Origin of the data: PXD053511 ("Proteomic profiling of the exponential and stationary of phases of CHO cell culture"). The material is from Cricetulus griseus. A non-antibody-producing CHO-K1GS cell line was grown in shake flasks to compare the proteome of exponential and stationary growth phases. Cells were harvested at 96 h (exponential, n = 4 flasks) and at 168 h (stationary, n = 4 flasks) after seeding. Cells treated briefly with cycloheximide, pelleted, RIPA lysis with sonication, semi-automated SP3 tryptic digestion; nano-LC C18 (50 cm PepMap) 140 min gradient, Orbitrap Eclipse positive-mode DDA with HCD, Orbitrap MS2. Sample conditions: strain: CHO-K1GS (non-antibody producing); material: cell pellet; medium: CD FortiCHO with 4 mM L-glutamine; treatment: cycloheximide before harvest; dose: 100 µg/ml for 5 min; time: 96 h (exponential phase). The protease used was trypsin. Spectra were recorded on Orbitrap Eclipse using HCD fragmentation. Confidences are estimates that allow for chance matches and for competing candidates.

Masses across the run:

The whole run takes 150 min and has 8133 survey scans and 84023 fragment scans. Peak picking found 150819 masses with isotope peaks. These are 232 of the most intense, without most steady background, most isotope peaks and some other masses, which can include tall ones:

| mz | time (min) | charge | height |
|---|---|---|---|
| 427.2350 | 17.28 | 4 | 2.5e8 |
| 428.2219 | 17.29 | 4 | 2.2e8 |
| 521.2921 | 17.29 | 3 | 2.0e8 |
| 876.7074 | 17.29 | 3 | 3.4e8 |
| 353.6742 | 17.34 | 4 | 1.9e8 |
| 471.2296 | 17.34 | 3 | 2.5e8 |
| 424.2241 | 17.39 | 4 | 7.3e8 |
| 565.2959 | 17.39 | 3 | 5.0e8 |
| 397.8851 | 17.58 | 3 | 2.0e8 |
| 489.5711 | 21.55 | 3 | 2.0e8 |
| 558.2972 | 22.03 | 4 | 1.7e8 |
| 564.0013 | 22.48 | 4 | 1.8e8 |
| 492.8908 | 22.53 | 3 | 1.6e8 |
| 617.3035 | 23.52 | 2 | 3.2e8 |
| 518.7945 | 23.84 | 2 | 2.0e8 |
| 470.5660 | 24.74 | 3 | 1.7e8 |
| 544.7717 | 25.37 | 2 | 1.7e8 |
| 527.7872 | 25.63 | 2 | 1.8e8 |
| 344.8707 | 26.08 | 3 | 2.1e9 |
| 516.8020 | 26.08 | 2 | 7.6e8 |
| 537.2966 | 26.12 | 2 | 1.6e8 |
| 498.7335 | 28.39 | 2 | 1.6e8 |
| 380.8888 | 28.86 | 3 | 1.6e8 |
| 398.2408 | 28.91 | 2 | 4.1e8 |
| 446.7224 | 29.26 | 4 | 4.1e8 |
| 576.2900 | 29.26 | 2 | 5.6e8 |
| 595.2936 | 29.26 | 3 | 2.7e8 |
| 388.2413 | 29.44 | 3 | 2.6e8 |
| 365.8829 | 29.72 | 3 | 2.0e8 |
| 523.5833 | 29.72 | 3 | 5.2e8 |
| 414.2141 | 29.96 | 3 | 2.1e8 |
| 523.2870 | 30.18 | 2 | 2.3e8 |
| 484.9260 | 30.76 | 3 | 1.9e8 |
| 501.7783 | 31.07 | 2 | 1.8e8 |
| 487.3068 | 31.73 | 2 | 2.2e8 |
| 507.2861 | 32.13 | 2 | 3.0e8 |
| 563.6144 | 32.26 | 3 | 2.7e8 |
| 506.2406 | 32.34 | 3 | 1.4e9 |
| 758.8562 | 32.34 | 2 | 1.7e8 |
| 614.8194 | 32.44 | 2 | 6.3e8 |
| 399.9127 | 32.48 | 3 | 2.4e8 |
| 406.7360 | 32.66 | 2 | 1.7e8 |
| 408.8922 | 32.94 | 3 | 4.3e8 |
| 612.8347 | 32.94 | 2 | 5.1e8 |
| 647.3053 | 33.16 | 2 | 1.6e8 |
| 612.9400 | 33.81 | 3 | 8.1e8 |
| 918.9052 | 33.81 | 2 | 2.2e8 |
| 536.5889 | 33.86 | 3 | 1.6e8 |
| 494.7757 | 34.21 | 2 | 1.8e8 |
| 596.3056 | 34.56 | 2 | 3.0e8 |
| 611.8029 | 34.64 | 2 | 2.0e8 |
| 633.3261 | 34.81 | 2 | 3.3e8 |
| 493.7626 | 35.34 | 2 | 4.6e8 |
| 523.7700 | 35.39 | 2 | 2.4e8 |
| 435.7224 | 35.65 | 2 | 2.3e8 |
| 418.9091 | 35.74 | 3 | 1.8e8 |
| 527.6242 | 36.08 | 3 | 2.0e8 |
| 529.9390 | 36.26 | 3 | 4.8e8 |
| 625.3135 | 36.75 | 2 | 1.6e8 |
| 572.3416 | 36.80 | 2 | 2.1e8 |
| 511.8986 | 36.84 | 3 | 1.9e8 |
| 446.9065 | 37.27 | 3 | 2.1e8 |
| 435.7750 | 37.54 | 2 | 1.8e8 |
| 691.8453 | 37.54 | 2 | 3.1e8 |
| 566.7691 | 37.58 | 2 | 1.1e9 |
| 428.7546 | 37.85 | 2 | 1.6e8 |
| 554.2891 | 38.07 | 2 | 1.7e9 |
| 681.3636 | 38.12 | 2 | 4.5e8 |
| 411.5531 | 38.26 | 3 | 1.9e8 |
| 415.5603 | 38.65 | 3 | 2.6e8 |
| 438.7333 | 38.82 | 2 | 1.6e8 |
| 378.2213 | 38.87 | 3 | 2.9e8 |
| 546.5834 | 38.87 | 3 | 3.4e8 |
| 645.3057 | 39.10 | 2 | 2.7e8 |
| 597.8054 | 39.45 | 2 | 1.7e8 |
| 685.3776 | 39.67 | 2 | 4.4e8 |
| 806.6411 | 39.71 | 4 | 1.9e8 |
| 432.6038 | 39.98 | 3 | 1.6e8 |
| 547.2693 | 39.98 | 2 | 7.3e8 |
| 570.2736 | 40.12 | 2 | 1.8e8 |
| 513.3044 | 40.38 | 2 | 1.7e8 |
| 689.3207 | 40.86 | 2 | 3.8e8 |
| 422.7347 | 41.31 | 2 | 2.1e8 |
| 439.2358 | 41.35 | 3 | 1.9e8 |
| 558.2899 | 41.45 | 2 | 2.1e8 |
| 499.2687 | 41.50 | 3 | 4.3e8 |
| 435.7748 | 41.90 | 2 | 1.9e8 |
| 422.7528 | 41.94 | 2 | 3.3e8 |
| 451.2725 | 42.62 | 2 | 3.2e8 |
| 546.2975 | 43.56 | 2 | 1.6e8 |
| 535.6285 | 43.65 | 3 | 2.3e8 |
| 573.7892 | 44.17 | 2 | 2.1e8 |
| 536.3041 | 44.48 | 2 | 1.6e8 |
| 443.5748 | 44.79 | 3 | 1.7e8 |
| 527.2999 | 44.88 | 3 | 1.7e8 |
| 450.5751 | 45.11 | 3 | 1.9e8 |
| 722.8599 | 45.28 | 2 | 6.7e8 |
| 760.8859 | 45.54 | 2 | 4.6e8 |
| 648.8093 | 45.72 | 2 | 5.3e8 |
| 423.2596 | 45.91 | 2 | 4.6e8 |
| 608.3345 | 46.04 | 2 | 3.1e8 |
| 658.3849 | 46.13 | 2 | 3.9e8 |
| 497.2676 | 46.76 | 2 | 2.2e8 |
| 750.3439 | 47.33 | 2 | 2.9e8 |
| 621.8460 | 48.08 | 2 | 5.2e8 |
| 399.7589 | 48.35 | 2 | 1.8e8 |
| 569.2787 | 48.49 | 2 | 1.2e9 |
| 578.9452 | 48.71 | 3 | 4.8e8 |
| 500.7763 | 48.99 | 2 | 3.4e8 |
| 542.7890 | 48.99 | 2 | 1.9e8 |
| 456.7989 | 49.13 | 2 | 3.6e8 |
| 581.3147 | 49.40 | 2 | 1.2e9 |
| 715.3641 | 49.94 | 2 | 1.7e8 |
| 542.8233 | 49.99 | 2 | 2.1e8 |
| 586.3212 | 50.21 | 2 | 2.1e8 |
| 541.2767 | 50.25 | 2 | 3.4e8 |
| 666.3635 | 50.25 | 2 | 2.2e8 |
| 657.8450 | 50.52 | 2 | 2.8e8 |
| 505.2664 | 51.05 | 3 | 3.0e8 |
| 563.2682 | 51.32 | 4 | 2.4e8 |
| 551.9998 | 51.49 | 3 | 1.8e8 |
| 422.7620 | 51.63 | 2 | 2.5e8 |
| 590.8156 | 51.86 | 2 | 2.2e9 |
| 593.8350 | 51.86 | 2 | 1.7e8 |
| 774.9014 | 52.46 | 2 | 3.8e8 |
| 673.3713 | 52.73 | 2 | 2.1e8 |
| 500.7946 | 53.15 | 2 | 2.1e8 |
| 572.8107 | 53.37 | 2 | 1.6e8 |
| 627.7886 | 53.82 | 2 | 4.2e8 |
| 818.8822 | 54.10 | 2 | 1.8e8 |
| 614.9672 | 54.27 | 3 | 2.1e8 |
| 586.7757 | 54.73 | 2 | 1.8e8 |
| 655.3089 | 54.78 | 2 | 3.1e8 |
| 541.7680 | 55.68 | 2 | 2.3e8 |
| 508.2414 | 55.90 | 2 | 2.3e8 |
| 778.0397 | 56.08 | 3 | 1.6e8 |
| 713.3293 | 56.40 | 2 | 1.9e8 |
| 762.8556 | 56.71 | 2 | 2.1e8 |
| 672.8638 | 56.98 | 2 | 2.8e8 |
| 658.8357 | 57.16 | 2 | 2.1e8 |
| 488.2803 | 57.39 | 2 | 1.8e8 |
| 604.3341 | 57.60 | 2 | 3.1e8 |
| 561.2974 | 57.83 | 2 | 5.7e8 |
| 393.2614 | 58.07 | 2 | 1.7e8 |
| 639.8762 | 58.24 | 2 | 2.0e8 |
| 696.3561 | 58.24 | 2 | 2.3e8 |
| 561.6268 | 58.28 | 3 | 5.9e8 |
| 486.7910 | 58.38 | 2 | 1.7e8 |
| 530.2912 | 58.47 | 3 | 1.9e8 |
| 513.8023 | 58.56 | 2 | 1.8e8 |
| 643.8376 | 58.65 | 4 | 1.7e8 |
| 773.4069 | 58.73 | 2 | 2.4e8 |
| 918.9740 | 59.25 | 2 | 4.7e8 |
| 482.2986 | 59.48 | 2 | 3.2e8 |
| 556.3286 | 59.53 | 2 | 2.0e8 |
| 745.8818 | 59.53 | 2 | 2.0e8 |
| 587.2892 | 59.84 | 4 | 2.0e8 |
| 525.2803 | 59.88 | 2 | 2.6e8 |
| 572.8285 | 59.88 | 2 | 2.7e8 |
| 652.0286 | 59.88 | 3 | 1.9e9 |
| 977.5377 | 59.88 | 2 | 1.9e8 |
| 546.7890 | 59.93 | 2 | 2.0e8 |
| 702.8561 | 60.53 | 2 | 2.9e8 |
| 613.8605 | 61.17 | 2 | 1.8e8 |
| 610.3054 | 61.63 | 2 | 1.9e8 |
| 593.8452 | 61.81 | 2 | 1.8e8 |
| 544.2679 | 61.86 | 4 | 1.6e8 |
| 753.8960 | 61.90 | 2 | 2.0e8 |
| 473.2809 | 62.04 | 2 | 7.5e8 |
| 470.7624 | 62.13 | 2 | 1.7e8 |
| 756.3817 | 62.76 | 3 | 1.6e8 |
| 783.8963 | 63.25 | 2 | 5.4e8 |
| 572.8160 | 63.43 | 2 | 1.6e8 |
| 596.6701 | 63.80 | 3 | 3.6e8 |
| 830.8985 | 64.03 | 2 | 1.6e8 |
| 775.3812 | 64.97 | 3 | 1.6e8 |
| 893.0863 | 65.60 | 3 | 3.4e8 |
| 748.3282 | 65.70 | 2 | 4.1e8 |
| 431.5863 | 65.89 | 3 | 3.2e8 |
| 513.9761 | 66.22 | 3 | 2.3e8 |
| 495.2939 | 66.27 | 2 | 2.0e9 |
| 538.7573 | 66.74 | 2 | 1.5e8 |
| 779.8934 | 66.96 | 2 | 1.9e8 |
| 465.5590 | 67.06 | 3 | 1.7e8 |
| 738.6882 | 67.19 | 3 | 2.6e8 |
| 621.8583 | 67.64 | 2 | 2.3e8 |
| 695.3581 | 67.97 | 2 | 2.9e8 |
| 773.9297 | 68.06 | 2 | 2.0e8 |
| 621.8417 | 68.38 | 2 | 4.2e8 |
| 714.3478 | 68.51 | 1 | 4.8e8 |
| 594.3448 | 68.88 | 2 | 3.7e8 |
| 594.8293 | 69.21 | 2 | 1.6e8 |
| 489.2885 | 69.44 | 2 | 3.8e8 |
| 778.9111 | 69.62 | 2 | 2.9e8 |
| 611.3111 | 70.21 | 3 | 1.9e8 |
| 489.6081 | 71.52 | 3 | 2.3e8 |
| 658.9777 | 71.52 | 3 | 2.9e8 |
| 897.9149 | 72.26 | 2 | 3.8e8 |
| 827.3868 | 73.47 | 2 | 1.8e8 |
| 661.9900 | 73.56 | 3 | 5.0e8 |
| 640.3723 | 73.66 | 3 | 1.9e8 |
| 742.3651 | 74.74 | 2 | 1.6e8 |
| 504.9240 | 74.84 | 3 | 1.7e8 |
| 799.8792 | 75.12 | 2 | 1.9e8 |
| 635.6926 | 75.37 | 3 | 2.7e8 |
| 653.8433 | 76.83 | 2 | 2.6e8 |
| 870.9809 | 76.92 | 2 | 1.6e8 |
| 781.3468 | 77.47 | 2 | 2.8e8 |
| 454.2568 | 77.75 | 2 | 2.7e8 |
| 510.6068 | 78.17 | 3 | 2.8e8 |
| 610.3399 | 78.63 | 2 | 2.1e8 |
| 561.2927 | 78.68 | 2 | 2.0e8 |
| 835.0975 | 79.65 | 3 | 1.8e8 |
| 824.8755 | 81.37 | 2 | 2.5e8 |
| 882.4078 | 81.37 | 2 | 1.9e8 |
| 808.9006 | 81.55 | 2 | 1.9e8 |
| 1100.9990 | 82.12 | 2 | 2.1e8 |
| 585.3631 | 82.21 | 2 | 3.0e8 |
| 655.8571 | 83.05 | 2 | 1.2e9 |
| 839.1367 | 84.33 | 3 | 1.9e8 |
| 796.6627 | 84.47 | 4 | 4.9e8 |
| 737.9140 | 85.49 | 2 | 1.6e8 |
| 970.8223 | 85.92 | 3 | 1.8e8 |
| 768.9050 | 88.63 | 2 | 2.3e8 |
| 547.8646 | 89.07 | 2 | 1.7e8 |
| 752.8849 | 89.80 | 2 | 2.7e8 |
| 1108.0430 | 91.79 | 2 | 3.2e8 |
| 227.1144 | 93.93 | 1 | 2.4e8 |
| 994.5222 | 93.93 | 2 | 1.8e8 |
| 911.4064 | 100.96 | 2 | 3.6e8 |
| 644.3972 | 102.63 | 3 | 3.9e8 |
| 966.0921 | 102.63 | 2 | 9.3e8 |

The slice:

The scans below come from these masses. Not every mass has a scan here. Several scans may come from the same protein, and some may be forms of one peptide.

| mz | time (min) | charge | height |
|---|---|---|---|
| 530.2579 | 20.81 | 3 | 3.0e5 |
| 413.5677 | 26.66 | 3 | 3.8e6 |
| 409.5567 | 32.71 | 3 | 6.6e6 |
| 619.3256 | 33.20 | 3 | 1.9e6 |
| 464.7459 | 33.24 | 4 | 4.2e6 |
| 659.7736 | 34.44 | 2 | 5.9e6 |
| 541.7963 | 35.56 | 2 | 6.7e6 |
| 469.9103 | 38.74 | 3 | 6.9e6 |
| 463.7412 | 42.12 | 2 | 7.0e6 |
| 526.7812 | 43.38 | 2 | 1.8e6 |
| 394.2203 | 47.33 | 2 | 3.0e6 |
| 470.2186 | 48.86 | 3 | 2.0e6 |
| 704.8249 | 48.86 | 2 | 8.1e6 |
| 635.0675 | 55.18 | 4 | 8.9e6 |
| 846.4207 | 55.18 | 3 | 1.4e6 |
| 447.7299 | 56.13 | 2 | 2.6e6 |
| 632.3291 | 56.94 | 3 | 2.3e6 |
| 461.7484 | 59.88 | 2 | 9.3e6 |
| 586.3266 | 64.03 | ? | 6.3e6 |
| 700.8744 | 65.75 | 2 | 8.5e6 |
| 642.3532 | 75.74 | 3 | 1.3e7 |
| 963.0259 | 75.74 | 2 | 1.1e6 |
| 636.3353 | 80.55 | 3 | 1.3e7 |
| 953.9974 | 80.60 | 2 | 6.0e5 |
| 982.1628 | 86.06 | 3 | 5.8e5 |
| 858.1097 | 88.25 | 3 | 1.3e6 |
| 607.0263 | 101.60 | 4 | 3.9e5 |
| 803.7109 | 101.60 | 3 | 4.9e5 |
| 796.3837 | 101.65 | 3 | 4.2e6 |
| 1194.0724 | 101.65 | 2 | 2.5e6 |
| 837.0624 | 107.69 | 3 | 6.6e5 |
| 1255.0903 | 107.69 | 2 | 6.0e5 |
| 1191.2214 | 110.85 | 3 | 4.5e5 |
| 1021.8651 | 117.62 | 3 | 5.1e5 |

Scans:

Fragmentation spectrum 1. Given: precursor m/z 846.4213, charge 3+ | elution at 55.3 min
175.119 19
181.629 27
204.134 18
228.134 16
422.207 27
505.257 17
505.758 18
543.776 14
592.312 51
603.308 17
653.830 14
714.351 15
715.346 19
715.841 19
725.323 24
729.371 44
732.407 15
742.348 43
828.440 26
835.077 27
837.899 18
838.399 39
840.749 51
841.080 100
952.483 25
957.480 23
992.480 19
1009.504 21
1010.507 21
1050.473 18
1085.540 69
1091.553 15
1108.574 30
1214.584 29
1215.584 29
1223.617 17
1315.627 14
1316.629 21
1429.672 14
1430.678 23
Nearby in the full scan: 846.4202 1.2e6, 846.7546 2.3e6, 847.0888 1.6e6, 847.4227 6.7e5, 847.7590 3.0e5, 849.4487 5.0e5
Best candidate: QDENRVPLGVNTEGAEVHGLSMGK, firm
Protein: procollagen-proline 3-dioxygenase (P3h2, A0A8C2MV81)
Peak labels: y2 at 204.134 | y4 at 422.207 | b9 2+ at 505.257 | y10-H2O 2+ at 505.758 | y6 at 592.312 | a6 at 714.351 | y14 2+ at 715.346 | b6-NH3 at 725.323 | y7 at 729.371 | b6 at 742.348 | y8 at 828.440 | prec-NH3 3+ at 840.749 | prec-NH3 3+ isotope at 841.080 | b8 at 952.483 | y9 at 957.480 | b9-NH3 at 992.480 | b9 at 1009.504 | y10-H2O at 1010.507 | y11 at 1085.540 | b10-NH3 at 1091.553 | b10 at 1108.574 | y12 at 1214.584 | y12 isotope at 1215.584 | y13 at 1315.627 | y13 isotope at 1316.629 | y14 at 1429.672 | y14 isotope at 1430.678

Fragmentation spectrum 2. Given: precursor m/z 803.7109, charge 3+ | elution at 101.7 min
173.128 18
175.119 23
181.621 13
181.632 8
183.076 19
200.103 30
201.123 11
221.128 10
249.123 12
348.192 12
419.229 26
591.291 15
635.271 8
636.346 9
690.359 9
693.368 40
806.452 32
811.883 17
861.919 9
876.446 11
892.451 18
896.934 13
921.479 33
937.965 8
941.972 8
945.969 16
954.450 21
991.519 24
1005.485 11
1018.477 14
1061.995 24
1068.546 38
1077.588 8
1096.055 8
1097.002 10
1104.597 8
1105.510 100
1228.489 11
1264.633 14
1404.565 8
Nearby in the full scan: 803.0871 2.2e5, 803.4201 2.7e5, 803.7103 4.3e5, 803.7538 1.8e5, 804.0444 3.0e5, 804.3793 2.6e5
Best candidate: unassigned

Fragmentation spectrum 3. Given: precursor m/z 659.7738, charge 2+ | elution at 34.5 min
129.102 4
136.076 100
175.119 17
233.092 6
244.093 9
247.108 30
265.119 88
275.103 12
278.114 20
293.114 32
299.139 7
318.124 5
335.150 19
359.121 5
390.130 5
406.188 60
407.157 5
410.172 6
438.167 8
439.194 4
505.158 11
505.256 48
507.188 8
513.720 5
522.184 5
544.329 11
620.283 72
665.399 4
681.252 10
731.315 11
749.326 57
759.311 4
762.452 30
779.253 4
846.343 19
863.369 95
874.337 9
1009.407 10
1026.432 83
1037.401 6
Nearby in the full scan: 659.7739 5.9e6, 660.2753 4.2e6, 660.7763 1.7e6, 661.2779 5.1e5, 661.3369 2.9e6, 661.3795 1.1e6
Best candidate: EYYNEDVAC[Carbamidomethyl]R, firm
Protein: procollagen-proline 3-dioxygenase (P3h2, A0A8C2MV81)
Peak labels: imm Y at 136.076 | y1 at 175.119 | int(NE) at 244.093 | a2 at 265.119 | b2-H2O at 275.103 | int(YN) at 278.114 | b2 at 293.114 | y2-NH3 at 318.124 | y2 at 335.150 | int(NED) at 359.121 | y3 at 406.188 | int(YNE) at 407.157 | b3-H2O at 438.167 | y4 at 505.256 | y8 2+ at 513.720 | int(YNED) at 522.184 | y5 at 620.283 | b5-H2O at 681.252 | y6-H2O at 731.315 | y6 at 749.326 | y7-NH3 at 846.343 | y7 at 863.369 | y8-NH3 at 1009.407 | y8 at 1026.432

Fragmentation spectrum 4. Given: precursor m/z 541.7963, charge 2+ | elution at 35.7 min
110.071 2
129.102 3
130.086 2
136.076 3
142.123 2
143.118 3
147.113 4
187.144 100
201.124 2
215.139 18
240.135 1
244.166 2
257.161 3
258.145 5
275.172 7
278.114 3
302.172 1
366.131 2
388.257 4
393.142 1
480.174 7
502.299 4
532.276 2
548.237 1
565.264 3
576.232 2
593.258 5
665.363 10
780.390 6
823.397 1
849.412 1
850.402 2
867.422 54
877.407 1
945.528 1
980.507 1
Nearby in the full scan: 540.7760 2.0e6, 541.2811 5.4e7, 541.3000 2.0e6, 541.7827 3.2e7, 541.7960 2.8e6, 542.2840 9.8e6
Best candidate: HNLESELIK, good
Protein: procollagen-proline 3-dioxygenase (P3h2, A0A8C2MV81)
Peak labels: imm H at 110.071 | y1-H2O at 129.102 | y1-NH3 at 130.086 | y1 at 147.113 | b7 at 823.397 | y8 at 945.528

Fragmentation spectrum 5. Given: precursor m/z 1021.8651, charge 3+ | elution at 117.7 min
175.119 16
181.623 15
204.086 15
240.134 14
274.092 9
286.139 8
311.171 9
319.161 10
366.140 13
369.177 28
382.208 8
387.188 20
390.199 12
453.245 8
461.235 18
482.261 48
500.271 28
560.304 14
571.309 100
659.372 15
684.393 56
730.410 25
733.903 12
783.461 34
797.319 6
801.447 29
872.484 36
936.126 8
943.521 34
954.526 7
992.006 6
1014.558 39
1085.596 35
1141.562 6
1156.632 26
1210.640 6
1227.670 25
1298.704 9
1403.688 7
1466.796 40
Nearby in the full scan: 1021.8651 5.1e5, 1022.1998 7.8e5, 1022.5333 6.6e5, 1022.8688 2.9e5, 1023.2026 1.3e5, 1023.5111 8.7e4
Best candidate: [Acetyl]-ATATIALVNGQQGGGSEPAAAAAAAAAAVVAAGDK, firm
Protein: Poly(U)-binding-splicing factor PUF60 (Puf60, A0A9J7FI66)
Peak labels: int(PAA) at 240.134 | b3 at 286.139 | int(PAAA) at 311.171 | y3 at 319.161 | b4-H2O at 369.177 | int(PAAAA) at 382.208 | b4 at 387.188 | y4 at 390.199 | int(PAAAAA) at 453.245 | y5 at 461.235 | b5-H2O at 482.261 | b5 at 500.271 | y6 at 560.304 | b6 at 571.309 | y7 at 659.372 | b7 at 684.393 | y8 at 730.410 | y18 2+ at 733.903 | b8 at 783.461 | y9 at 801.447 | y10 at 872.484 | y11 at 943.521 | b10 at 954.526 | y12 at 1014.558 | y13 at 1085.596 | y14 at 1156.632 | b12 at 1210.640 | y15 at 1227.670 | y16 at 1298.704 | y18 at 1466.796

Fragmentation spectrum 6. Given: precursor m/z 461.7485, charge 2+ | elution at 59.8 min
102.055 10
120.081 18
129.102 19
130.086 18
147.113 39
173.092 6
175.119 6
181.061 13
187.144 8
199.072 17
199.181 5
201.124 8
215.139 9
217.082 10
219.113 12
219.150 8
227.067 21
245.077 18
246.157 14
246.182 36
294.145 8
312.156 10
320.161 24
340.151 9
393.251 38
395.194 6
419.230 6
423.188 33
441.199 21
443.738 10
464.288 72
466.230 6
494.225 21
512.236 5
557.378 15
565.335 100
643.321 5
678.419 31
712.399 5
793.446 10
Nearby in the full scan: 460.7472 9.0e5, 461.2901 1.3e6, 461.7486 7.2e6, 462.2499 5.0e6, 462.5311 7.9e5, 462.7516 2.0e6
Best candidate: EDLTAFVK, firm
Protein: procollagen-proline 3-dioxygenase (P3h2, A0A8C2MV81)
Peak labels: a1 at 102.055 | imm F at 120.081 | y1-H2O at 129.102 | y1-NH3 at 130.086 | y1 at 147.113 | int(TA) at 173.092 | int(LT-CO) at 187.144 | int(LT) at 215.139 | a2 at 217.082 | int(AF) at 219.113 | b2-H2O at 227.067 | b2 at 245.077 | y2 at 246.182 | int(TAF) at 320.161 | b3-H2O at 340.151 | y3 at 393.251 | int(TAFV) at 419.230 | b4-H2O at 441.199 | y4 at 464.288 | b5-H2O at 512.236 | y5 at 565.335 | y6 at 678.419 | y7 at 793.446

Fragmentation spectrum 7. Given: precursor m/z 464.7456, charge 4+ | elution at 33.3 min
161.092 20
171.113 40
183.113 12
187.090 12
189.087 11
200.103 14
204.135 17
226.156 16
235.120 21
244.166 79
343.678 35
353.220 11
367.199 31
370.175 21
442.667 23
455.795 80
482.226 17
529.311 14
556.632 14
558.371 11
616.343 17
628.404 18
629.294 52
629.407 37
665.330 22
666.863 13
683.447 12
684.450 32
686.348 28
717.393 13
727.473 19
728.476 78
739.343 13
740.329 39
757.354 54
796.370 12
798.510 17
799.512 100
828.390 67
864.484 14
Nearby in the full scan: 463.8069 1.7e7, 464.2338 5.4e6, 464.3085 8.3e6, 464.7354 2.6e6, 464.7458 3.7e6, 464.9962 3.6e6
Best candidate: TSPHTPNEKFEGATVLK, good
Protein: procollagen-proline 3-dioxygenase (P3h2, A0A8C2MV81)
Peak labels: a2 at 161.092 | b2 at 189.087 | y15 3+ at 556.632 | y12 2+ at 666.863 | y13 2+ at 717.393 | y8 at 864.484
Further peaks fit a co-eluting peptide: VAQFDYGK [z=2] - b2 at 171.113 | y2 at 204.135 | y3 at 367.199 | y4 at 482.226 | y5 at 629.294 | y6 at 757.354 | y7 at 828.390

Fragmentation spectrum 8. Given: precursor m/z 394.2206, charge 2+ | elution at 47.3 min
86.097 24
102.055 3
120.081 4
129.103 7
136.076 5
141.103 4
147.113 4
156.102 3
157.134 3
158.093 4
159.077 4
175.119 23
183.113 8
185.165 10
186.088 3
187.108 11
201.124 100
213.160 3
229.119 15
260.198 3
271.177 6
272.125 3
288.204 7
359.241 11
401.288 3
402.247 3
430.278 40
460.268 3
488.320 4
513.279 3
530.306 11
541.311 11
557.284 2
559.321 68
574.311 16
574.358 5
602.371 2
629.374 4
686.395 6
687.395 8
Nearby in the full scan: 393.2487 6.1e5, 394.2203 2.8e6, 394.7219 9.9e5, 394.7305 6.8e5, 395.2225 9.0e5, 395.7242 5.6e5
Best candidate: DLEAALR, firm
Protein: procollagen-proline 3-dioxygenase (P3h2, A0A8C2MV81)
Peak labels: imm L/I at 86.097 | imm E at 102.055 | y1-NH3 at 158.093 | y1 at 175.119 | a2 at 201.124 | b2 at 229.119 | y2-NH3 at 271.177 | int(EAA) at 272.125 | y2 at 288.204 | y3 at 359.241 | y4 at 430.278 | y5-H2O at 541.311 | y5 at 559.321

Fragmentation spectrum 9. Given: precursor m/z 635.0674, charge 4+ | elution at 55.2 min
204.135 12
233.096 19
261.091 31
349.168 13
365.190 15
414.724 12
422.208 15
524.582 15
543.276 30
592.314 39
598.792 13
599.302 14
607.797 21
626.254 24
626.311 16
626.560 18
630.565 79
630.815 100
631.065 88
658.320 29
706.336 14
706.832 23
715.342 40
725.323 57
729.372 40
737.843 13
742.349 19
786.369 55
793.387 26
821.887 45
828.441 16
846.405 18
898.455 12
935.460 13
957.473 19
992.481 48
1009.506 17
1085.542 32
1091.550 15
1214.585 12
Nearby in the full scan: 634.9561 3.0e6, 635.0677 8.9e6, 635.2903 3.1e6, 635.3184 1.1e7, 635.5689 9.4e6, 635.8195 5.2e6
The same neutral mass as scan 1, at another charge and at about the same time. The peaks in common include that scan's y2, y4, y6, y7, y8, y11, y12 and y14 2+.
Best candidate: QDENRVPLGVNTEGAEVHGLSMGK, firm
Protein: procollagen-proline 3-dioxygenase (P3h2, A0A8C2MV81)
Peak labels: y2 at 204.135 | y7 2+ at 365.190 | y8 2+ at 414.724 | y4 at 422.208 | y11 2+ at 543.276 | y6 at 592.314 | y12-H2O 2+ at 598.792 | y18 3+ at 599.302 | y12 2+ at 607.797 | b5-NH3 at 626.254 | prec-H2O 4+ at 630.565 | prec-NH3 4+ at 630.815 | prec-NH3 4+ isotope at 631.065 | y13 2+ at 658.320 | y14-H2O 2+ at 706.336 | y14-NH3 2+ at 706.832 | y14 2+ at 715.342 | b6-NH3 at 725.323 | y7 at 729.372 | b6 at 742.349 | y16 2+ at 793.387 | y8 at 828.441 | b16-H2O 2+ at 846.405 | y18 2+ at 898.455 | b8-NH3 at 935.460 | b9-NH3 at 992.481 | b9 at 1009.506 | y11 at 1085.542 | b10-NH3 at 1091.550 | y12 at 1214.585

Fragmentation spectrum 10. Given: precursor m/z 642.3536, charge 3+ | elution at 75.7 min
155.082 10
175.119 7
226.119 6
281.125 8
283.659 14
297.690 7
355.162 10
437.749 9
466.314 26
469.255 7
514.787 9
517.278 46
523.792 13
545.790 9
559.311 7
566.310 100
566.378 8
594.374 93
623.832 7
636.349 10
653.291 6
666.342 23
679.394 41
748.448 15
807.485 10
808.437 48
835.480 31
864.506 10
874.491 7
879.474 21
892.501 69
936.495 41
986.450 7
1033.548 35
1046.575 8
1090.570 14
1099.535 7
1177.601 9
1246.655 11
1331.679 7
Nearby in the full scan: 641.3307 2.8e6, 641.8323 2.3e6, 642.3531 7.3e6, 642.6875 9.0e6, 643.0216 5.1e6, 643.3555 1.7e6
Best candidate: RPLVQPGSGPGAELPFFR, firm
Protein: procollagen-proline 3-dioxygenase (P3h2, A0A8C2MV81)
Peak labels: int(PG) at 155.082 | y1 at 175.119 | int(QP) at 226.119 | y4 2+ at 283.659 | b5 2+ at 297.690 | int(PGAE) at 355.162 | b9-H2O 2+ at 437.749 | b4 at 466.314 | y3 at 469.255 | b11-H2O 2+ at 514.787 | y9 2+ at 517.278 | b11 2+ at 523.792 | y10 2+ at 545.790 | b12 2+ at 559.311 | y4 at 566.310 | a5 at 566.378 | b5 at 594.374 | b13 2+ at 623.832 | prec-H2O 3+ at 636.349 | y13 2+ at 666.342 | y5 at 679.394 | b7 at 748.448 | a8 at 807.485 | y6 at 808.437 | b8 at 835.480 | a9 at 864.506 | b9-H2O at 874.491 | y7 at 879.474 | b9 at 892.501 | y8 at 936.495 | y9 at 1033.548 | b11 at 1046.575 | y10 at 1090.570 | y11 at 1177.601 | b13 at 1246.655 | y13 at 1331.679

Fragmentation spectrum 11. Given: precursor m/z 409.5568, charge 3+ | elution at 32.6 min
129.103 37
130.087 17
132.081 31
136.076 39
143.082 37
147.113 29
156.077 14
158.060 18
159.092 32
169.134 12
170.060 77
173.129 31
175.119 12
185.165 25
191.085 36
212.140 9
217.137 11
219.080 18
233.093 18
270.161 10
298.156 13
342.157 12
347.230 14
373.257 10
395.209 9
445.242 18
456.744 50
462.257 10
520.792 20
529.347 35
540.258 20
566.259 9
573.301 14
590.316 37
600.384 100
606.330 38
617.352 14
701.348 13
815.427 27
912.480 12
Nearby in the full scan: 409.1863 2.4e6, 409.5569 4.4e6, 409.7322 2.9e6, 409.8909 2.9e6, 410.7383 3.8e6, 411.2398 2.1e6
Best candidate: WKPPQGADSIK, firm
Protein: Poly(U)-binding-splicing factor PUF60 (Puf60, A0A9J7FI66)
Peak labels: y1-H2O at 129.103 | y1-NH3 at 130.087 | y1 at 147.113 | imm W at 159.092 | b2-NH3 at 298.156 | y3 at 347.230 | b3-NH3 at 395.209 | y9 2+ at 456.744 | y4 at 462.257 | y10 2+ at 520.792 | int(PPQGAD) at 566.259 | y6 at 590.316 | y7-NH3 at 701.348 | y8 at 815.427 | y9 at 912.480

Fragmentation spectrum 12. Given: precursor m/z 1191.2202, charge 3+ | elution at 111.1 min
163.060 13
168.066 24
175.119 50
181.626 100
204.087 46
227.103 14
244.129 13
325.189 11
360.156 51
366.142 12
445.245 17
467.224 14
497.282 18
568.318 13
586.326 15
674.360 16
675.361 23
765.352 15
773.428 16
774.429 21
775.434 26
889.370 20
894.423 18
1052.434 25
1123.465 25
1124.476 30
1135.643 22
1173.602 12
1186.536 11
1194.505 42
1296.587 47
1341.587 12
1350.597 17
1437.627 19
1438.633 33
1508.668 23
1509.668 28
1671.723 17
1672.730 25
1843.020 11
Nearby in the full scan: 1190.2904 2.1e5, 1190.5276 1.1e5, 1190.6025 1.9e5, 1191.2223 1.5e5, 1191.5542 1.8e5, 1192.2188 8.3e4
Best candidate: EPEPEAEHGPLQPFDLLYASGVAAYYSGDYER selected as M+1, good
Protein: procollagen-proline 3-dioxygenase (P3h2, A0A8C2MV81)
Peak labels: y1 at 175.119 | b2 at 227.103 | int(SGV) at 244.129 | int(PFD) at 360.156 | y3 at 467.224 | int(PFDLL) at 586.326 | y7 at 889.370 | y8 at 1052.434 | y9 at 1123.465 | y9 isotope at 1124.476 | b11 at 1186.536 | y10 at 1194.505 | b12-H2O at 1296.587 | y12 at 1350.597 | y13 at 1437.627 | y13 isotope at 1438.633 | y14 at 1508.668 | y14 isotope at 1509.668 | y15 at 1671.723 | y15 isotope at 1672.730

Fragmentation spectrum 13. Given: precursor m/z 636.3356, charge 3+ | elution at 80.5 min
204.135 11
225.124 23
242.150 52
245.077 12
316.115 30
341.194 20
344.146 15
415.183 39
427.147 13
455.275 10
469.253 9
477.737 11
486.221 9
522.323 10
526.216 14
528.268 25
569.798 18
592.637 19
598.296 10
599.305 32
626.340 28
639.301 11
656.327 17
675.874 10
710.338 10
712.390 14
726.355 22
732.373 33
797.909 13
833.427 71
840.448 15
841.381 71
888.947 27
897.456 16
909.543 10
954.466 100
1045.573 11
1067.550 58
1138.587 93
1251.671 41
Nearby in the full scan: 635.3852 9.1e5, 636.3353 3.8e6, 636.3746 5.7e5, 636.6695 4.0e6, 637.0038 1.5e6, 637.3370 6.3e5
Best candidate: IQADEVIAILDQEQHGK, firm
Protein: procollagen-proline 3-dioxygenase (P3h2, A0A8C2MV81)
Peak labels: y2 at 204.135 | b2-NH3 at 225.124 | b2 at 242.150 | int(DE) at 245.077 | int(ADE) at 316.115 | y3 at 341.194 | int(DEV) at 344.146 | int(ADEV) at 415.183 | y4 at 469.253 | y8 2+ at 477.737 | int(LDQE) at 486.221 | y10 2+ at 569.798 | y5 at 598.296 | y11 2+ at 626.340 | b6-NH3 at 639.301 | b6 at 656.327 | y12 2+ at 675.874 | y6 at 726.355 | y14 2+ at 797.909 | y15 2+ at 833.427 | b8 at 840.448 | y7 at 841.381 | y16-NH3 2+ at 888.947 | y16 2+ at 897.456 | y8 at 954.466 | y9 at 1067.550 | y10 at 1138.587 | y11 at 1251.671

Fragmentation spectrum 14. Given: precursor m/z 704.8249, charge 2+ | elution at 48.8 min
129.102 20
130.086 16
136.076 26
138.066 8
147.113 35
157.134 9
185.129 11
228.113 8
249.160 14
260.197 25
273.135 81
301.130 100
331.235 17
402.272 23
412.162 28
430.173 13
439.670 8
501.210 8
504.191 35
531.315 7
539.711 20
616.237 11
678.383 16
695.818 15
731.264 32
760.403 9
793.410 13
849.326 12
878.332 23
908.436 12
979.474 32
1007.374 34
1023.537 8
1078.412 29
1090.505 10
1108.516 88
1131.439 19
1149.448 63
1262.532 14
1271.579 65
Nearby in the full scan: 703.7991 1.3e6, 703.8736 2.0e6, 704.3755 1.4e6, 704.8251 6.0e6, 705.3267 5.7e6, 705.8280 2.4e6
Best candidate: HYEADDFEAAIK, firm
Protein: procollagen-proline 3-dioxygenase (P3h2, A0A8C2MV81)
Peak labels: y1-H2O at 129.102 | y1-NH3 at 130.086 | imm Y at 136.076 | y1 at 147.113 | int(AI-CO) at 157.134 | int(AI) at 185.129 | y2 at 260.197 | a2 at 273.135 | b2 at 301.130 | y3 at 331.235 | y4 at 402.272 | b3-H2O at 412.162 | b3 at 430.173 | b7 2+ at 439.670 | b4 at 501.210 | b8 2+ at 504.191 | y5 at 531.315 | b9 2+ at 539.711 | b5 at 616.237 | y6 at 678.383 | prec-H2O 2+ at 695.818 | b6 at 731.264 | y7 at 793.410 | b7 at 878.332 | y8 at 908.436 | y9 at 979.474 | b8 at 1007.374 | b9 at 1078.412 | y10-H2O at 1090.505 | y10 at 1108.516 | b10-H2O at 1131.439 | b10 at 1149.448 | b11 at 1262.532 | y11 at 1271.579

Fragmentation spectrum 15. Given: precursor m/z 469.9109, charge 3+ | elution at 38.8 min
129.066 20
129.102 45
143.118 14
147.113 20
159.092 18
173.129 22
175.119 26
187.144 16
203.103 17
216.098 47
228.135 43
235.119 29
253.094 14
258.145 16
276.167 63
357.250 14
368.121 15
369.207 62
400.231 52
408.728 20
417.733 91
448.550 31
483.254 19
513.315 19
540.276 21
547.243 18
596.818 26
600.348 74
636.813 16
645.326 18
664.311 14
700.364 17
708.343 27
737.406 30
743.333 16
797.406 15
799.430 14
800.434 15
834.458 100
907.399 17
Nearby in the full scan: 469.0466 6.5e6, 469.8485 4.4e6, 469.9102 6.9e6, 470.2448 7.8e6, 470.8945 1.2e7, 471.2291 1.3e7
Best candidate: TNLNMPHSLPQR, firm
Protein: Ubiquitin-associated and SH3 domain-containing protein B (A0A8C2MYV9)
Peak labels: y1 at 175.119 | b2 at 216.098 | int(NL) at 228.135 | int(PH) at 235.119 | y6 2+ at 369.207 | y3 at 400.231 | y7-H2O 2+ at 408.728 | y7 2+ at 417.733 | y8 2+ at 483.254 | y4 at 513.315 | y9 2+ at 540.276 | y10 2+ at 596.818 | y5 at 600.348 | y11-NH3 2+ at 645.326 | y6 at 737.406 | y7 at 834.458

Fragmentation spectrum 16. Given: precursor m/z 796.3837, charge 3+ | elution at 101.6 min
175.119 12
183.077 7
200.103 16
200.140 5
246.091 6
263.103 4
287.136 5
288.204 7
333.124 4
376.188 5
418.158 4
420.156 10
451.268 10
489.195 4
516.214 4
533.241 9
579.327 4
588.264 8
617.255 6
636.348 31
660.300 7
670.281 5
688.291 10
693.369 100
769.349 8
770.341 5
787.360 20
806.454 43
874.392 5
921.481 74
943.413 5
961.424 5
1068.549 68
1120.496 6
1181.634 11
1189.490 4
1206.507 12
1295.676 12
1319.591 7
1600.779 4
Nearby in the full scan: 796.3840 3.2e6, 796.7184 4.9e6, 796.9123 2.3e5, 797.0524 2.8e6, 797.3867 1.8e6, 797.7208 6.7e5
Best candidate: AQSSQDAVSSMNLFDLGGQYLR, firm
Protein: Poly(U)-binding-splicing factor PUF60 (Puf60, A0A9J7FI66)
Peak labels: y1 at 175.119 | b2-NH3 at 183.077 | b2 at 200.103 | int(MN) at 246.091 | int(FD) at 263.103 | b3 at 287.136 | y2 at 288.204 | int(SMN) at 333.124 | int(LFD) at 376.188 | int(SSQD) at 418.158 | int(SSMN) at 420.156 | y3 at 451.268 | y4 at 579.327 | b6 at 617.255 | y5 at 636.348 | a7 at 660.300 | b7-H2O at 670.281 | b7 at 688.291 | y6 at 693.369 | b8-H2O at 769.349 | b8-NH3 at 770.341 | b8 at 787.360 | y7 at 806.454 | b9 at 874.392 | y8 at 921.481 | b10-H2O at 943.413 | b10 at 961.424 | y9 at 1068.549 | y10 at 1181.634 | b12-NH3 at 1189.490 | b12 at 1206.507 | y11 at 1295.676 | b13 at 1319.591 | y14 at 1600.779

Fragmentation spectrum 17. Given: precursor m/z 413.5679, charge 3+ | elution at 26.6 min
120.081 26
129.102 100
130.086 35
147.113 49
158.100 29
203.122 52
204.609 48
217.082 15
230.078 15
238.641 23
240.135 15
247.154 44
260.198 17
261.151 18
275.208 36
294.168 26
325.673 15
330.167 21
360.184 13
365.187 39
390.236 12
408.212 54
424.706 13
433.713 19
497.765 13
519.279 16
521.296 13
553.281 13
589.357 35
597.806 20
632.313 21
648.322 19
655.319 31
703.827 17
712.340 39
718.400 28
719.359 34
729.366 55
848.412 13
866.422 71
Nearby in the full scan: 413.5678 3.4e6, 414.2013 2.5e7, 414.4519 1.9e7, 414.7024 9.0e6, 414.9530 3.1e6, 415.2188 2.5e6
Best candidate: RHNLESELIK, firm
Protein: procollagen-proline 3-dioxygenase (P3h2, A0A8C2MV81)
Peak labels: y1-H2O at 129.102 | y1-NH3 at 130.086 | y1 at 147.113 | b3 2+ at 204.609 | int(ES) at 217.082 | y2 at 260.198 | b4 2+ at 261.151 | b2 at 294.168 | b5 2+ at 325.673 | int(LES) at 330.167 | b6-H2O 2+ at 360.184 | b3 at 408.212 | b7-H2O 2+ at 424.706 | b7 2+ at 433.713 | b4 at 521.296 | y5 at 589.357 | y6 at 718.400 | b6-H2O at 719.359 | b7 at 866.422

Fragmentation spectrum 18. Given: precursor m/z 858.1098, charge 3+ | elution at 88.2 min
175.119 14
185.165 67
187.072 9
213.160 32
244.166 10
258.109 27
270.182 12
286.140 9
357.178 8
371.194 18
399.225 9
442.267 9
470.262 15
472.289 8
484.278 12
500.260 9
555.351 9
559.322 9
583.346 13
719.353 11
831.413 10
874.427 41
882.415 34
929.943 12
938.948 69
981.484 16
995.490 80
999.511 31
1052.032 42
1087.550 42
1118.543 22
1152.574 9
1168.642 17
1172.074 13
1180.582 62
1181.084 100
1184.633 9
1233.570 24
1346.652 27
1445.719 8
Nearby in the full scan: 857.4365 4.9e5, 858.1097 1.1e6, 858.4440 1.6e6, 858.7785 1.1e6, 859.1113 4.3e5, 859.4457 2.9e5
Best candidate: LVGEALLESNTVIDHVYC[Carbamidomethyl]SPSLR, firm
Protein: Ubiquitin-associated and SH3 domain-containing protein B (A0A8C2MYV9)
Peak labels: y1 at 175.119 | a2 at 185.165 | int(GE) at 187.072 | b2 at 213.160 | int(GEA) at 258.109 | b3 at 270.182 | int(VGE) at 286.140 | int(VGEA) at 357.178 | int(GEAL) at 371.194 | b4 at 399.225 | a5 at 442.267 | b5 at 470.262 | y4 at 472.289 | a6 at 555.351 | y5 at 559.322 | b6 at 583.346 | y6 at 719.353 | y15 2+ at 874.427 | y7 at 882.415 | y16-H2O 2+ at 929.943 | y16 2+ at 938.948 | y8 at 981.484 | y17 2+ at 995.490 | y18 2+ at 1052.032 | y19 2+ at 1087.550 | y9 at 1118.543 | y21-NH3 2+ at 1172.074 | y21 2+ at 1180.582 | y21 2+ isotope at 1181.084 | y10 at 1233.570 | y11 at 1346.652 | y12 at 1445.719

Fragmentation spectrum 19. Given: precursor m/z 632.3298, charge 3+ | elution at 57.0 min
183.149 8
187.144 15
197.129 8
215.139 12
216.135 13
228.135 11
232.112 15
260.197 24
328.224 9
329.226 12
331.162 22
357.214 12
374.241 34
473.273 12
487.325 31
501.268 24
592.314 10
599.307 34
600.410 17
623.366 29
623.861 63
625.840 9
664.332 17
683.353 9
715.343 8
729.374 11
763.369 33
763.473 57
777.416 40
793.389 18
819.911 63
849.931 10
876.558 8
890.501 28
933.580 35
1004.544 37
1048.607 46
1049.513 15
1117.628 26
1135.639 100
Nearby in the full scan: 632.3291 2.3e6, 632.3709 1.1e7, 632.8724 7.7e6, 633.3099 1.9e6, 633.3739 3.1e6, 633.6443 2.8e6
Relative to scan 9, the neutral mass is about 642.27 Da lighter. Recurring here: scan 9's y6, y7, y14 2+, y16 2+ and y18 3+.
Best candidate: VPLGVNTEGAEVHGLSMGK, good
Protein: procollagen-proline 3-dioxygenase (P3h2, A0A8C2MV81)
Peak labels: b2 at 197.129 | y6 at 592.314 | y18 3+ at 599.307 | y14 2+ at 715.343 | y7 at 729.374 | y16 2+ at 793.389 | y17 2+ at 849.931
Further peaks fit a co-eluting peptide: KSDGIYIINLK [z=2] - b2 at 216.135 | y2 at 260.197 | b3 at 331.162 | y3 at 374.241 | y4 at 487.325 | b5 at 501.268 | y5 at 600.410 | b6 at 664.332 | y6 at 763.473 | b7 at 777.416 | y7 at 876.558 | b8 at 890.501 | y8 at 933.580 | b9 at 1004.544 | y9 at 1048.607 | b10 at 1117.628 | y10 at 1135.639

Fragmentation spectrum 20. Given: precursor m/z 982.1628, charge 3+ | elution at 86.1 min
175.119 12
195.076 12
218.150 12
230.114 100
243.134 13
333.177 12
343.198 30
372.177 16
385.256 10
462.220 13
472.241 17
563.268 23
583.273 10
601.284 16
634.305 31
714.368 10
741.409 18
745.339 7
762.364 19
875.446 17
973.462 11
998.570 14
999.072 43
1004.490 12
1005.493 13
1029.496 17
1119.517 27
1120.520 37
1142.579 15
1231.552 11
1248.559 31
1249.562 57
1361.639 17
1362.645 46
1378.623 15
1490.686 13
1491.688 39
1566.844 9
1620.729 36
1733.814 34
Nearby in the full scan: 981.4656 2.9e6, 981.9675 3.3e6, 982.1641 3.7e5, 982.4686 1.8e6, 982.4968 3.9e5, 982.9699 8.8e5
Best candidate: RQYEDQGLGETTPLTIIC[Carbamidomethyl]QPMQPLR, good
Protein: Ubiquitin-associated and SH3 domain-containing protein B (A0A8C2MYV9)
Peak labels: y1 at 175.119 | y3 at 385.256 | y6 at 741.409 | y8 at 1029.496 | y9 at 1142.579 | b12 at 1378.623 | y13 at 1566.844
Further peaks fit a co-eluting peptide: TQLEELEDELQATEDAK [z=2] - y2 at 218.150 | b2 at 230.114 | y3 at 333.177 | b3 at 343.198 | y4 at 462.220 | b4 at 472.241 | y5 at 563.268 | b5 at 601.284 | y6 at 634.305 | b6 at 714.368 | y7 at 762.364 | y8 at 875.446 | y9 at 1004.490 | y10 at 1119.517 | y11 at 1248.559 | y12 at 1361.639 | y13 at 1490.686

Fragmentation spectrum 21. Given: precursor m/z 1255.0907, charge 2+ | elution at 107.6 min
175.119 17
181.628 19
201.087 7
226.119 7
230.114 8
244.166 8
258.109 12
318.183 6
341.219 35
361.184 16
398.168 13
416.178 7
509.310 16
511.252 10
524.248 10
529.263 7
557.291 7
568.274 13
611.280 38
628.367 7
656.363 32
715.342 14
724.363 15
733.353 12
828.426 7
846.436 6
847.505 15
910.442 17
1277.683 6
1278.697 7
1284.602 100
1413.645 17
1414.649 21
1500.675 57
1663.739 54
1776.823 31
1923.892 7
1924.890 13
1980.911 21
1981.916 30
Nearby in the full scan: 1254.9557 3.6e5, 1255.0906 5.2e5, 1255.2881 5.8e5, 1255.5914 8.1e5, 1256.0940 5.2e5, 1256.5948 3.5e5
Best candidate: SAAEGLGFLYSEPNYWISYGER, firm
Protein: procollagen-proline 3-dioxygenase (P3h2, A0A8C2MV81)
Peak labels: y1 at 175.119 | int(AE) at 201.087 | b3 at 230.114 | int(AEG) at 258.109 | int(LGF) at 318.183 | y3 at 361.184 | b5-H2O at 398.168 | b5 at 416.178 | b6-H2O at 511.252 | y4 at 524.248 | b6 at 529.263 | b7-H2O at 568.274 | y5 at 611.280 | b8-H2O at 715.342 | y6 at 724.363 | b8 at 733.353 | b9-H2O at 828.426 | b9 at 846.436 | y7 at 910.442 | y10 at 1284.602 | y11 at 1413.645 | y11 isotope at 1414.649 | y12 at 1500.675 | y13 at 1663.739 | y14 at 1776.823 | y15 at 1923.892 | y15 isotope at 1924.890 | y16 at 1980.911 | y16 isotope at 1981.916

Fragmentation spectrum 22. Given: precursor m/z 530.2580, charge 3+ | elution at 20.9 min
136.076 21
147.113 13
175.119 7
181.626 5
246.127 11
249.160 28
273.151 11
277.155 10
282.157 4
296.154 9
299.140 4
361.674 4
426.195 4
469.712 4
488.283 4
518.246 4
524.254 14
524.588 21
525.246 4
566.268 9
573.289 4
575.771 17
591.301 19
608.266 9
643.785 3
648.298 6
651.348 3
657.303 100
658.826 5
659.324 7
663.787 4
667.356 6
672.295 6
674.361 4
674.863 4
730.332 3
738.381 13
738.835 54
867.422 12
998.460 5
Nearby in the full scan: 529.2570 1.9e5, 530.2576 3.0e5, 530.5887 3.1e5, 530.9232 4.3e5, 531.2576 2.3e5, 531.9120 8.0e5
Best candidate: EARPHMESYNAGVK, firm
Protein: procollagen-proline 3-dioxygenase (P3h2, A0A8C2MV81)
Peak labels: imm Y at 136.076 | y1 at 147.113 | b5 2+ at 296.154 | b6 2+ at 361.674 | b7 2+ at 426.195 | b8 2+ at 469.712 | y5 at 488.283 | prec-H2O 3+ at 524.254 | prec-H2O 3+ isotope at 524.588 | b5-H2O at 573.289 | b5 at 591.301 | b10 2+ at 608.266 | b11 2+ at 643.785 | y6 at 651.348 | b12-NH3 2+ at 663.787 | b12 2+ at 672.295 | y7 at 738.381 | y8 at 867.422 | y9 at 998.460

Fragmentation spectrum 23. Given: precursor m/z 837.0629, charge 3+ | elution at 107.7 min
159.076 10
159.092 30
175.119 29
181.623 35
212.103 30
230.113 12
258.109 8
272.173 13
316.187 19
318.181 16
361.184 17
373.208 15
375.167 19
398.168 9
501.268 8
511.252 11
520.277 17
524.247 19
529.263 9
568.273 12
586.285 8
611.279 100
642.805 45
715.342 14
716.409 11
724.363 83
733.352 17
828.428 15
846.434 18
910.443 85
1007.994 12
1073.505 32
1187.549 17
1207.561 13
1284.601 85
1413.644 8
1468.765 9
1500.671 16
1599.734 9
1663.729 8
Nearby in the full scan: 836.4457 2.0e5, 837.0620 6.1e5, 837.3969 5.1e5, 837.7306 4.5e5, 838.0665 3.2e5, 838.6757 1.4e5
The same neutral mass as scan 21, in a different charge state and at about the same time. The peaks in common include scan 21's y4, y5, y6, y7, y10, y11, y12 and y13.
Best candidate: SAAEGLGFLYSEPNYWISYGER, firm
Protein: procollagen-proline 3-dioxygenase (P3h2, A0A8C2MV81)
Peak labels: b2 at 159.076 | imm W at 159.092 | y1 at 175.119 | b3-H2O at 212.103 | b3 at 230.113 | int(AEG) at 258.109 | int(LGF) at 318.181 | y3 at 361.184 | int(PNY) at 375.167 | b5-H2O at 398.168 | a6 at 501.268 | b6-H2O at 511.252 | y4 at 524.247 | b6 at 529.263 | b7-H2O at 568.273 | b7 at 586.285 | y5 at 611.279 | y10 2+ at 642.805 | b8-H2O at 715.342 | y6 at 724.363 | b8 at 733.352 | b9-H2O at 828.428 | b9 at 846.434 | y7 at 910.443 | y8 at 1073.505 | y9 at 1187.549 | b12-H2O at 1207.561 | y10 at 1284.601 | y11 at 1413.644 | y12 at 1500.671 | b15 at 1599.734 | y13 at 1663.729

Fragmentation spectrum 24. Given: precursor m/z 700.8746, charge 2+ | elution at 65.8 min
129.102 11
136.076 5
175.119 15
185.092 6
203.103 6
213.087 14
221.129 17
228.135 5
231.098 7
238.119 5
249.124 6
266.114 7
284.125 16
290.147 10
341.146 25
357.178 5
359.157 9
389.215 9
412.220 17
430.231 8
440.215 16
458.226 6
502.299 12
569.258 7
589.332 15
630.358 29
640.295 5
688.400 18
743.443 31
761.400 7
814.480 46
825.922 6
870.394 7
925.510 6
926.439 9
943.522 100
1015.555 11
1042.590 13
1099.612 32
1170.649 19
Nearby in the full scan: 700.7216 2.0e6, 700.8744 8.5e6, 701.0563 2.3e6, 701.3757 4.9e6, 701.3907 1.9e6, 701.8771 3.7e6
Best candidate: ETAGVEAIQLVDR, firm
Protein: procollagen-proline 3-dioxygenase (P3h2, A0A8C2MV81)
Peak labels: y1 at 175.119 | a2 at 203.103 | b2-H2O at 213.087 | int(AGV) at 228.135 | b2 at 231.098 | b3-H2O at 284.125 | y2 at 290.147 | b4-H2O at 341.146 | int(AGVE) at 357.178 | b4 at 359.157 | y3 at 389.215 | a5 at 430.231 | b5-H2O at 440.215 | b5 at 458.226 | y4 at 502.299 | b6-H2O at 569.258 | y5 at 630.358 | b7-H2O at 640.295 | y6 at 743.443 | y7 at 814.480 | y8-H2O at 925.510 | y8 at 943.522 | y9 at 1042.590 | y10 at 1099.612 | y11 at 1170.649

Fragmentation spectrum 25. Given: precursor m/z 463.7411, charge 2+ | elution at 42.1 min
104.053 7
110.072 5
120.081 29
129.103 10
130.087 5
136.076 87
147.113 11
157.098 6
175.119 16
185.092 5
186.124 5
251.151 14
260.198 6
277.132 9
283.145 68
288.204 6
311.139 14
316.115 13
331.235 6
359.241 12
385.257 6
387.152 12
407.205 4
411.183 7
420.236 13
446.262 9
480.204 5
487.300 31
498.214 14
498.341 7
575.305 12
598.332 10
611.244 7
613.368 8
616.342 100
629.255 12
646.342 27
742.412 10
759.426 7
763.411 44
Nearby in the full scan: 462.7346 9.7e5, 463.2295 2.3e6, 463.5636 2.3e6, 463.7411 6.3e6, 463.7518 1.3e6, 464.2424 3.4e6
Best candidate: YFEQALR, firm
Protein: procollagen-proline 3-dioxygenase (P3h2, A0A8C2MV81)
Peak labels: imm F at 120.081 | imm Y at 136.076 | y1 at 175.119 | a2 at 283.145 | y2 at 288.204 | b2 at 311.139 | y3 at 359.241 | y4 at 487.300 | y5-H2O at 598.332 | y5 at 616.342 | y6 at 763.411
Further peaks fit a co-eluting peptide: LHC[Carbamidomethyl]SMLAEDAIK [z=3] - y1 at 147.113 | b2 at 251.151 | y2 at 260.198 | y3 at 331.235 | b3 at 411.183 | y4 at 446.262 | b4 at 498.214 | y5 at 575.305 | b5 at 629.255 | y6 at 646.342 | y7 at 759.426

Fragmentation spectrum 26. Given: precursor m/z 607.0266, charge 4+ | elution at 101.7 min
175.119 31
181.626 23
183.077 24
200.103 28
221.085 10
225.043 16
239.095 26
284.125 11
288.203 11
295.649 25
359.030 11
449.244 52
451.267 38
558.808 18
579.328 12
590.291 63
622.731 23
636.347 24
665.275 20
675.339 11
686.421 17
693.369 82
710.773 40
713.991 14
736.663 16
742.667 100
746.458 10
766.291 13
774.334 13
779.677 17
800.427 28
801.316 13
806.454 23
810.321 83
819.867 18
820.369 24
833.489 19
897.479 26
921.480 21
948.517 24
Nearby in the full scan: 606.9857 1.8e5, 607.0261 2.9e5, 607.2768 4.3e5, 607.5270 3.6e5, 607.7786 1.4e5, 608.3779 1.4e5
Best candidate: AQSSQDAVSSMNLFDLGGQYLR with a calcium ion in place of two protons (+37.947 Da); the site is not settled, tentative
Protein: Poly(U)-binding-splicing factor PUF60 (Puf60, A0A9J7FI66), if the peptide is right
Peak labels: y1 at 175.119 | b2-NH3 at 183.077 | b2 at 200.103 | y2 at 288.203 | y3 at 451.267 | y4 at 579.328 | y5 at 636.347 | y6 at 693.369 | y7 at 806.454 | y14 2+ at 819.867 | y14 2+ isotope at 820.369

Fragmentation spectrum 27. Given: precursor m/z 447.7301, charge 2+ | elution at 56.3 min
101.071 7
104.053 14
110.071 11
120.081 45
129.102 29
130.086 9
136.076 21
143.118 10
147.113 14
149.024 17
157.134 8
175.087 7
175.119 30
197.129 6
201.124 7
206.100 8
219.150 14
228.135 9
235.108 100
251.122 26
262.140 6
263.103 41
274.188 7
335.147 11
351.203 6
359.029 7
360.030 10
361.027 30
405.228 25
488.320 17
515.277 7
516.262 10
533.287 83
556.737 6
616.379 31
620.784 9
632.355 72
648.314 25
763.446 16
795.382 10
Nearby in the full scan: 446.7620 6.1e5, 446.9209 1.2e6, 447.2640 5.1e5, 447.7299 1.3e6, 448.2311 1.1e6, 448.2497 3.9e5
Best candidate: DFVQMVR, firm
Protein: Ubiquitin-associated and SH3 domain-containing protein B (A0A8C2MYV9)
Peak labels: imm Q at 101.071 | imm M at 104.053 | imm F at 120.081 | y1 at 175.119 | int(VQ) at 228.135 | a2 at 235.108 | b2 at 263.103 | y2 at 274.188 | y3 at 405.228 | y4-H2O at 515.277 | y4-NH3 at 516.262 | y4 at 533.287 | y5 at 632.355

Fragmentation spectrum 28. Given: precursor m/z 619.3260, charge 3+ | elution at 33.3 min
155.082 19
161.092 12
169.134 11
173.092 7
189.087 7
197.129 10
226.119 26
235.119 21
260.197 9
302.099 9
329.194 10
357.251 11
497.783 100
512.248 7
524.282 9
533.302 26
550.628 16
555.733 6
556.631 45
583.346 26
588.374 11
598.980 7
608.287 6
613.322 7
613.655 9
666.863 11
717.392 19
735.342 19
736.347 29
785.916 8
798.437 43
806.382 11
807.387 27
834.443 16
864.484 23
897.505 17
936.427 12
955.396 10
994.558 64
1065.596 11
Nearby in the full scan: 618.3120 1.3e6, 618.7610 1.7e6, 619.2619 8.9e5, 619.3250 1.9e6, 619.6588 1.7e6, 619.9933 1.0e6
Same neutral mass as scan 7, in a different charge state and at about the same time. Shared peaks include scan 7's b2, y8, y12 2+, y13 2+ and y15 3+.
Best candidate: TSPHTPNEKFEGATVLK, firm
Protein: procollagen-proline 3-dioxygenase (P3h2, A0A8C2MV81)
Peak labels: a2 at 161.092 | b2 at 189.087 | y2 at 260.197 | y14 3+ at 524.282 | y15 3+ at 556.631 | y6 at 588.374 | prec-H2O 3+ at 613.322 | prec-NH3 3+ at 613.655 | y12 2+ at 666.863 | y13 2+ at 717.392 | b7 at 735.342 | y14 2+ at 785.916 | y15 2+ at 834.443 | y8 at 864.484
Further peaks fit a co-eluting peptide: ATAPVSQPEPIK [z=2] - b2 at 173.092 | y3 at 357.251 | y5 at 583.346 | y7 at 798.437 | y8 at 897.505 | y9 at 994.558 | y10 at 1065.596

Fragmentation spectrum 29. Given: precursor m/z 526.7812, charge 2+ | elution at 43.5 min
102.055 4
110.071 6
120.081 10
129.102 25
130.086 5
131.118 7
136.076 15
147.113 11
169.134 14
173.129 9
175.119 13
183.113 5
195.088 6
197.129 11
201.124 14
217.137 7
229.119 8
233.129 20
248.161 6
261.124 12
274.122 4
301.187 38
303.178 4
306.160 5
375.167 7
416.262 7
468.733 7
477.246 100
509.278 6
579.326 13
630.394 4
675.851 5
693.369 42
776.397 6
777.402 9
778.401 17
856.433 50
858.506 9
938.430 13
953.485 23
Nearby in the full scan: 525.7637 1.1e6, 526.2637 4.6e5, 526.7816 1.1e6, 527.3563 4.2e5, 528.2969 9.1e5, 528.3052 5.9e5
Best candidate: VPYNYLQR, firm
Protein: procollagen-proline 3-dioxygenase (P3h2, A0A8C2MV81)
Peak labels: imm Y at 136.076 | a2 at 169.134 | y1 at 175.119 | b2 at 197.129 | int(PY-CO) at 233.129 | int(PY) at 261.124 | y2 at 303.178 | int(PYN) at 375.167 | y3 at 416.262 | y7-NH3 2+ at 468.733 | y7 2+ at 477.246 | y4 at 579.326 | y5 at 693.369 | y6 at 856.433 | y7 at 953.485

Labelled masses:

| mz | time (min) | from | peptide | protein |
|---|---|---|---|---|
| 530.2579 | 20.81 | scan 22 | EARPHMESYNAGVK | P3h2 |
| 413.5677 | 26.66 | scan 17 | RHNLESELIK | P3h2 |
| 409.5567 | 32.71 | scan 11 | WKPPQGADSIK | Puf60 |
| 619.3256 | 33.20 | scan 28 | TSPHTPNEKFEGATVLK | P3h2 |
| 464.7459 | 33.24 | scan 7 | TSPHTPNEKFEGATVLK | P3h2 |
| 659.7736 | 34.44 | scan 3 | EYYNEDVAC[Carbamidomethyl]R | P3h2 |
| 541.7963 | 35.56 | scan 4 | HNLESELIK | P3h2 |
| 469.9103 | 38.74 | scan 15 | TNLNMPHSLPQR | Ubiquitin-associated and SH3 domain-containing protein B (A0A8C2MYV9) |
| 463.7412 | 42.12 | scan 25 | YFEQALR | P3h2 |
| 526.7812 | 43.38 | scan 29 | VPYNYLQR | P3h2 |
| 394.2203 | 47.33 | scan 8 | DLEAALR | P3h2 |
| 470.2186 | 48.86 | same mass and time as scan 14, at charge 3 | HYEADDFEAAIK | P3h2 |
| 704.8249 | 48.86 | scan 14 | HYEADDFEAAIK | P3h2 |
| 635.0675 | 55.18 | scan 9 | QDENRVPLGVNTEGAEVHGLSMGK | P3h2 |
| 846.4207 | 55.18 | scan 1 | QDENRVPLGVNTEGAEVHGLSMGK | P3h2 |
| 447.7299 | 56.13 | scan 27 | DFVQMVR | Ubiquitin-associated and SH3 domain-containing protein B (A0A8C2MYV9) |
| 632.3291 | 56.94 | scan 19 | VPLGVNTEGAEVHGLSMGK | P3h2 |
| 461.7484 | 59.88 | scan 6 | EDLTAFVK | P3h2 |
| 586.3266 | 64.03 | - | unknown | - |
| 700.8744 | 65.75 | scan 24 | ETAGVEAIQLVDR | P3h2 |
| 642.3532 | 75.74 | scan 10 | RPLVQPGSGPGAELPFFR | P3h2 |
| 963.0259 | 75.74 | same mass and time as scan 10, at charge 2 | RPLVQPGSGPGAELPFFR | P3h2 |
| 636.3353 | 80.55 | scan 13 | IQADEVIAILDQEQHGK | P3h2 |
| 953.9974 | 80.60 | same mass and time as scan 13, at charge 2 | IQADEVIAILDQEQHGK | P3h2 |
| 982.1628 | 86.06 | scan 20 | RQYEDQGLGETTPLTIIC[Carbamidomethyl]QPMQPLR | Ubiquitin-associated and SH3 domain-containing protein B (A0A8C2MYV9) |
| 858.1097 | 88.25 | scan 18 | LVGEALLESNTVIDHVYC[Carbamidomethyl]SPSLR | Ubiquitin-associated and SH3 domain-containing protein B (A0A8C2MYV9) |
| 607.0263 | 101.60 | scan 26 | AQSSQDAVSSMNLFDLGGQYLR with a calcium ion in place of two protons (+37.947 Da); the site is not settled (only a guess) | Puf60, if the peptide is right |
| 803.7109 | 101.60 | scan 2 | unknown | - |
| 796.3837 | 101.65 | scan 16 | AQSSQDAVSSMNLFDLGGQYLR | Puf60 |
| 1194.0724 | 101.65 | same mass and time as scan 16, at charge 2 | AQSSQDAVSSMNLFDLGGQYLR | Puf60 |
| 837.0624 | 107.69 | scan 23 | SAAEGLGFLYSEPNYWISYGER | P3h2 |
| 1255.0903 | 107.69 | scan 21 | SAAEGLGFLYSEPNYWISYGER | P3h2 |
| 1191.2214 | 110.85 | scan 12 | EPEPEAEHGPLQPFDLLYASGVAAYYSGDYER selected as M+1 | P3h2 |
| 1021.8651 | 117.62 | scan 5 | [Acetyl]-ATATIALVNGQQGGGSEPAAAAAAAAAAVVAAGDK | Puf60 |

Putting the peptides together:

- Scans 1, 3, 4, 6, 7, 8, 9, 10, 12, 13, 14, 17, 19, 21, 22, 23, 24, 25, 28 and 29: 17 peptides of procollagen-proline 3-dioxygenase (P3h2, A0A8C2MV81). These scans cover residues 29-60, 64-70, 90-107, 145-152, 189-244, 362-425, 493-509 and 677-693 of its 704 residues.
- Scans 5, 11 and 16: 3 peptides of Poly(U)-binding-splicing factor PUF60 (Puf60, A0A9J7FI66). These scans cover residues 2-47 and 281-302 of its 563 residues. Scan 26 may belong here too.
- Scans 15, 18, 20 and 27: 4 peptides of Ubiquitin-associated and SH3 domain-containing protein B (A0A8C2MYV9). These scans cover residues 339-363, 406-417, 440-462 and 586-592 of its 638 residues.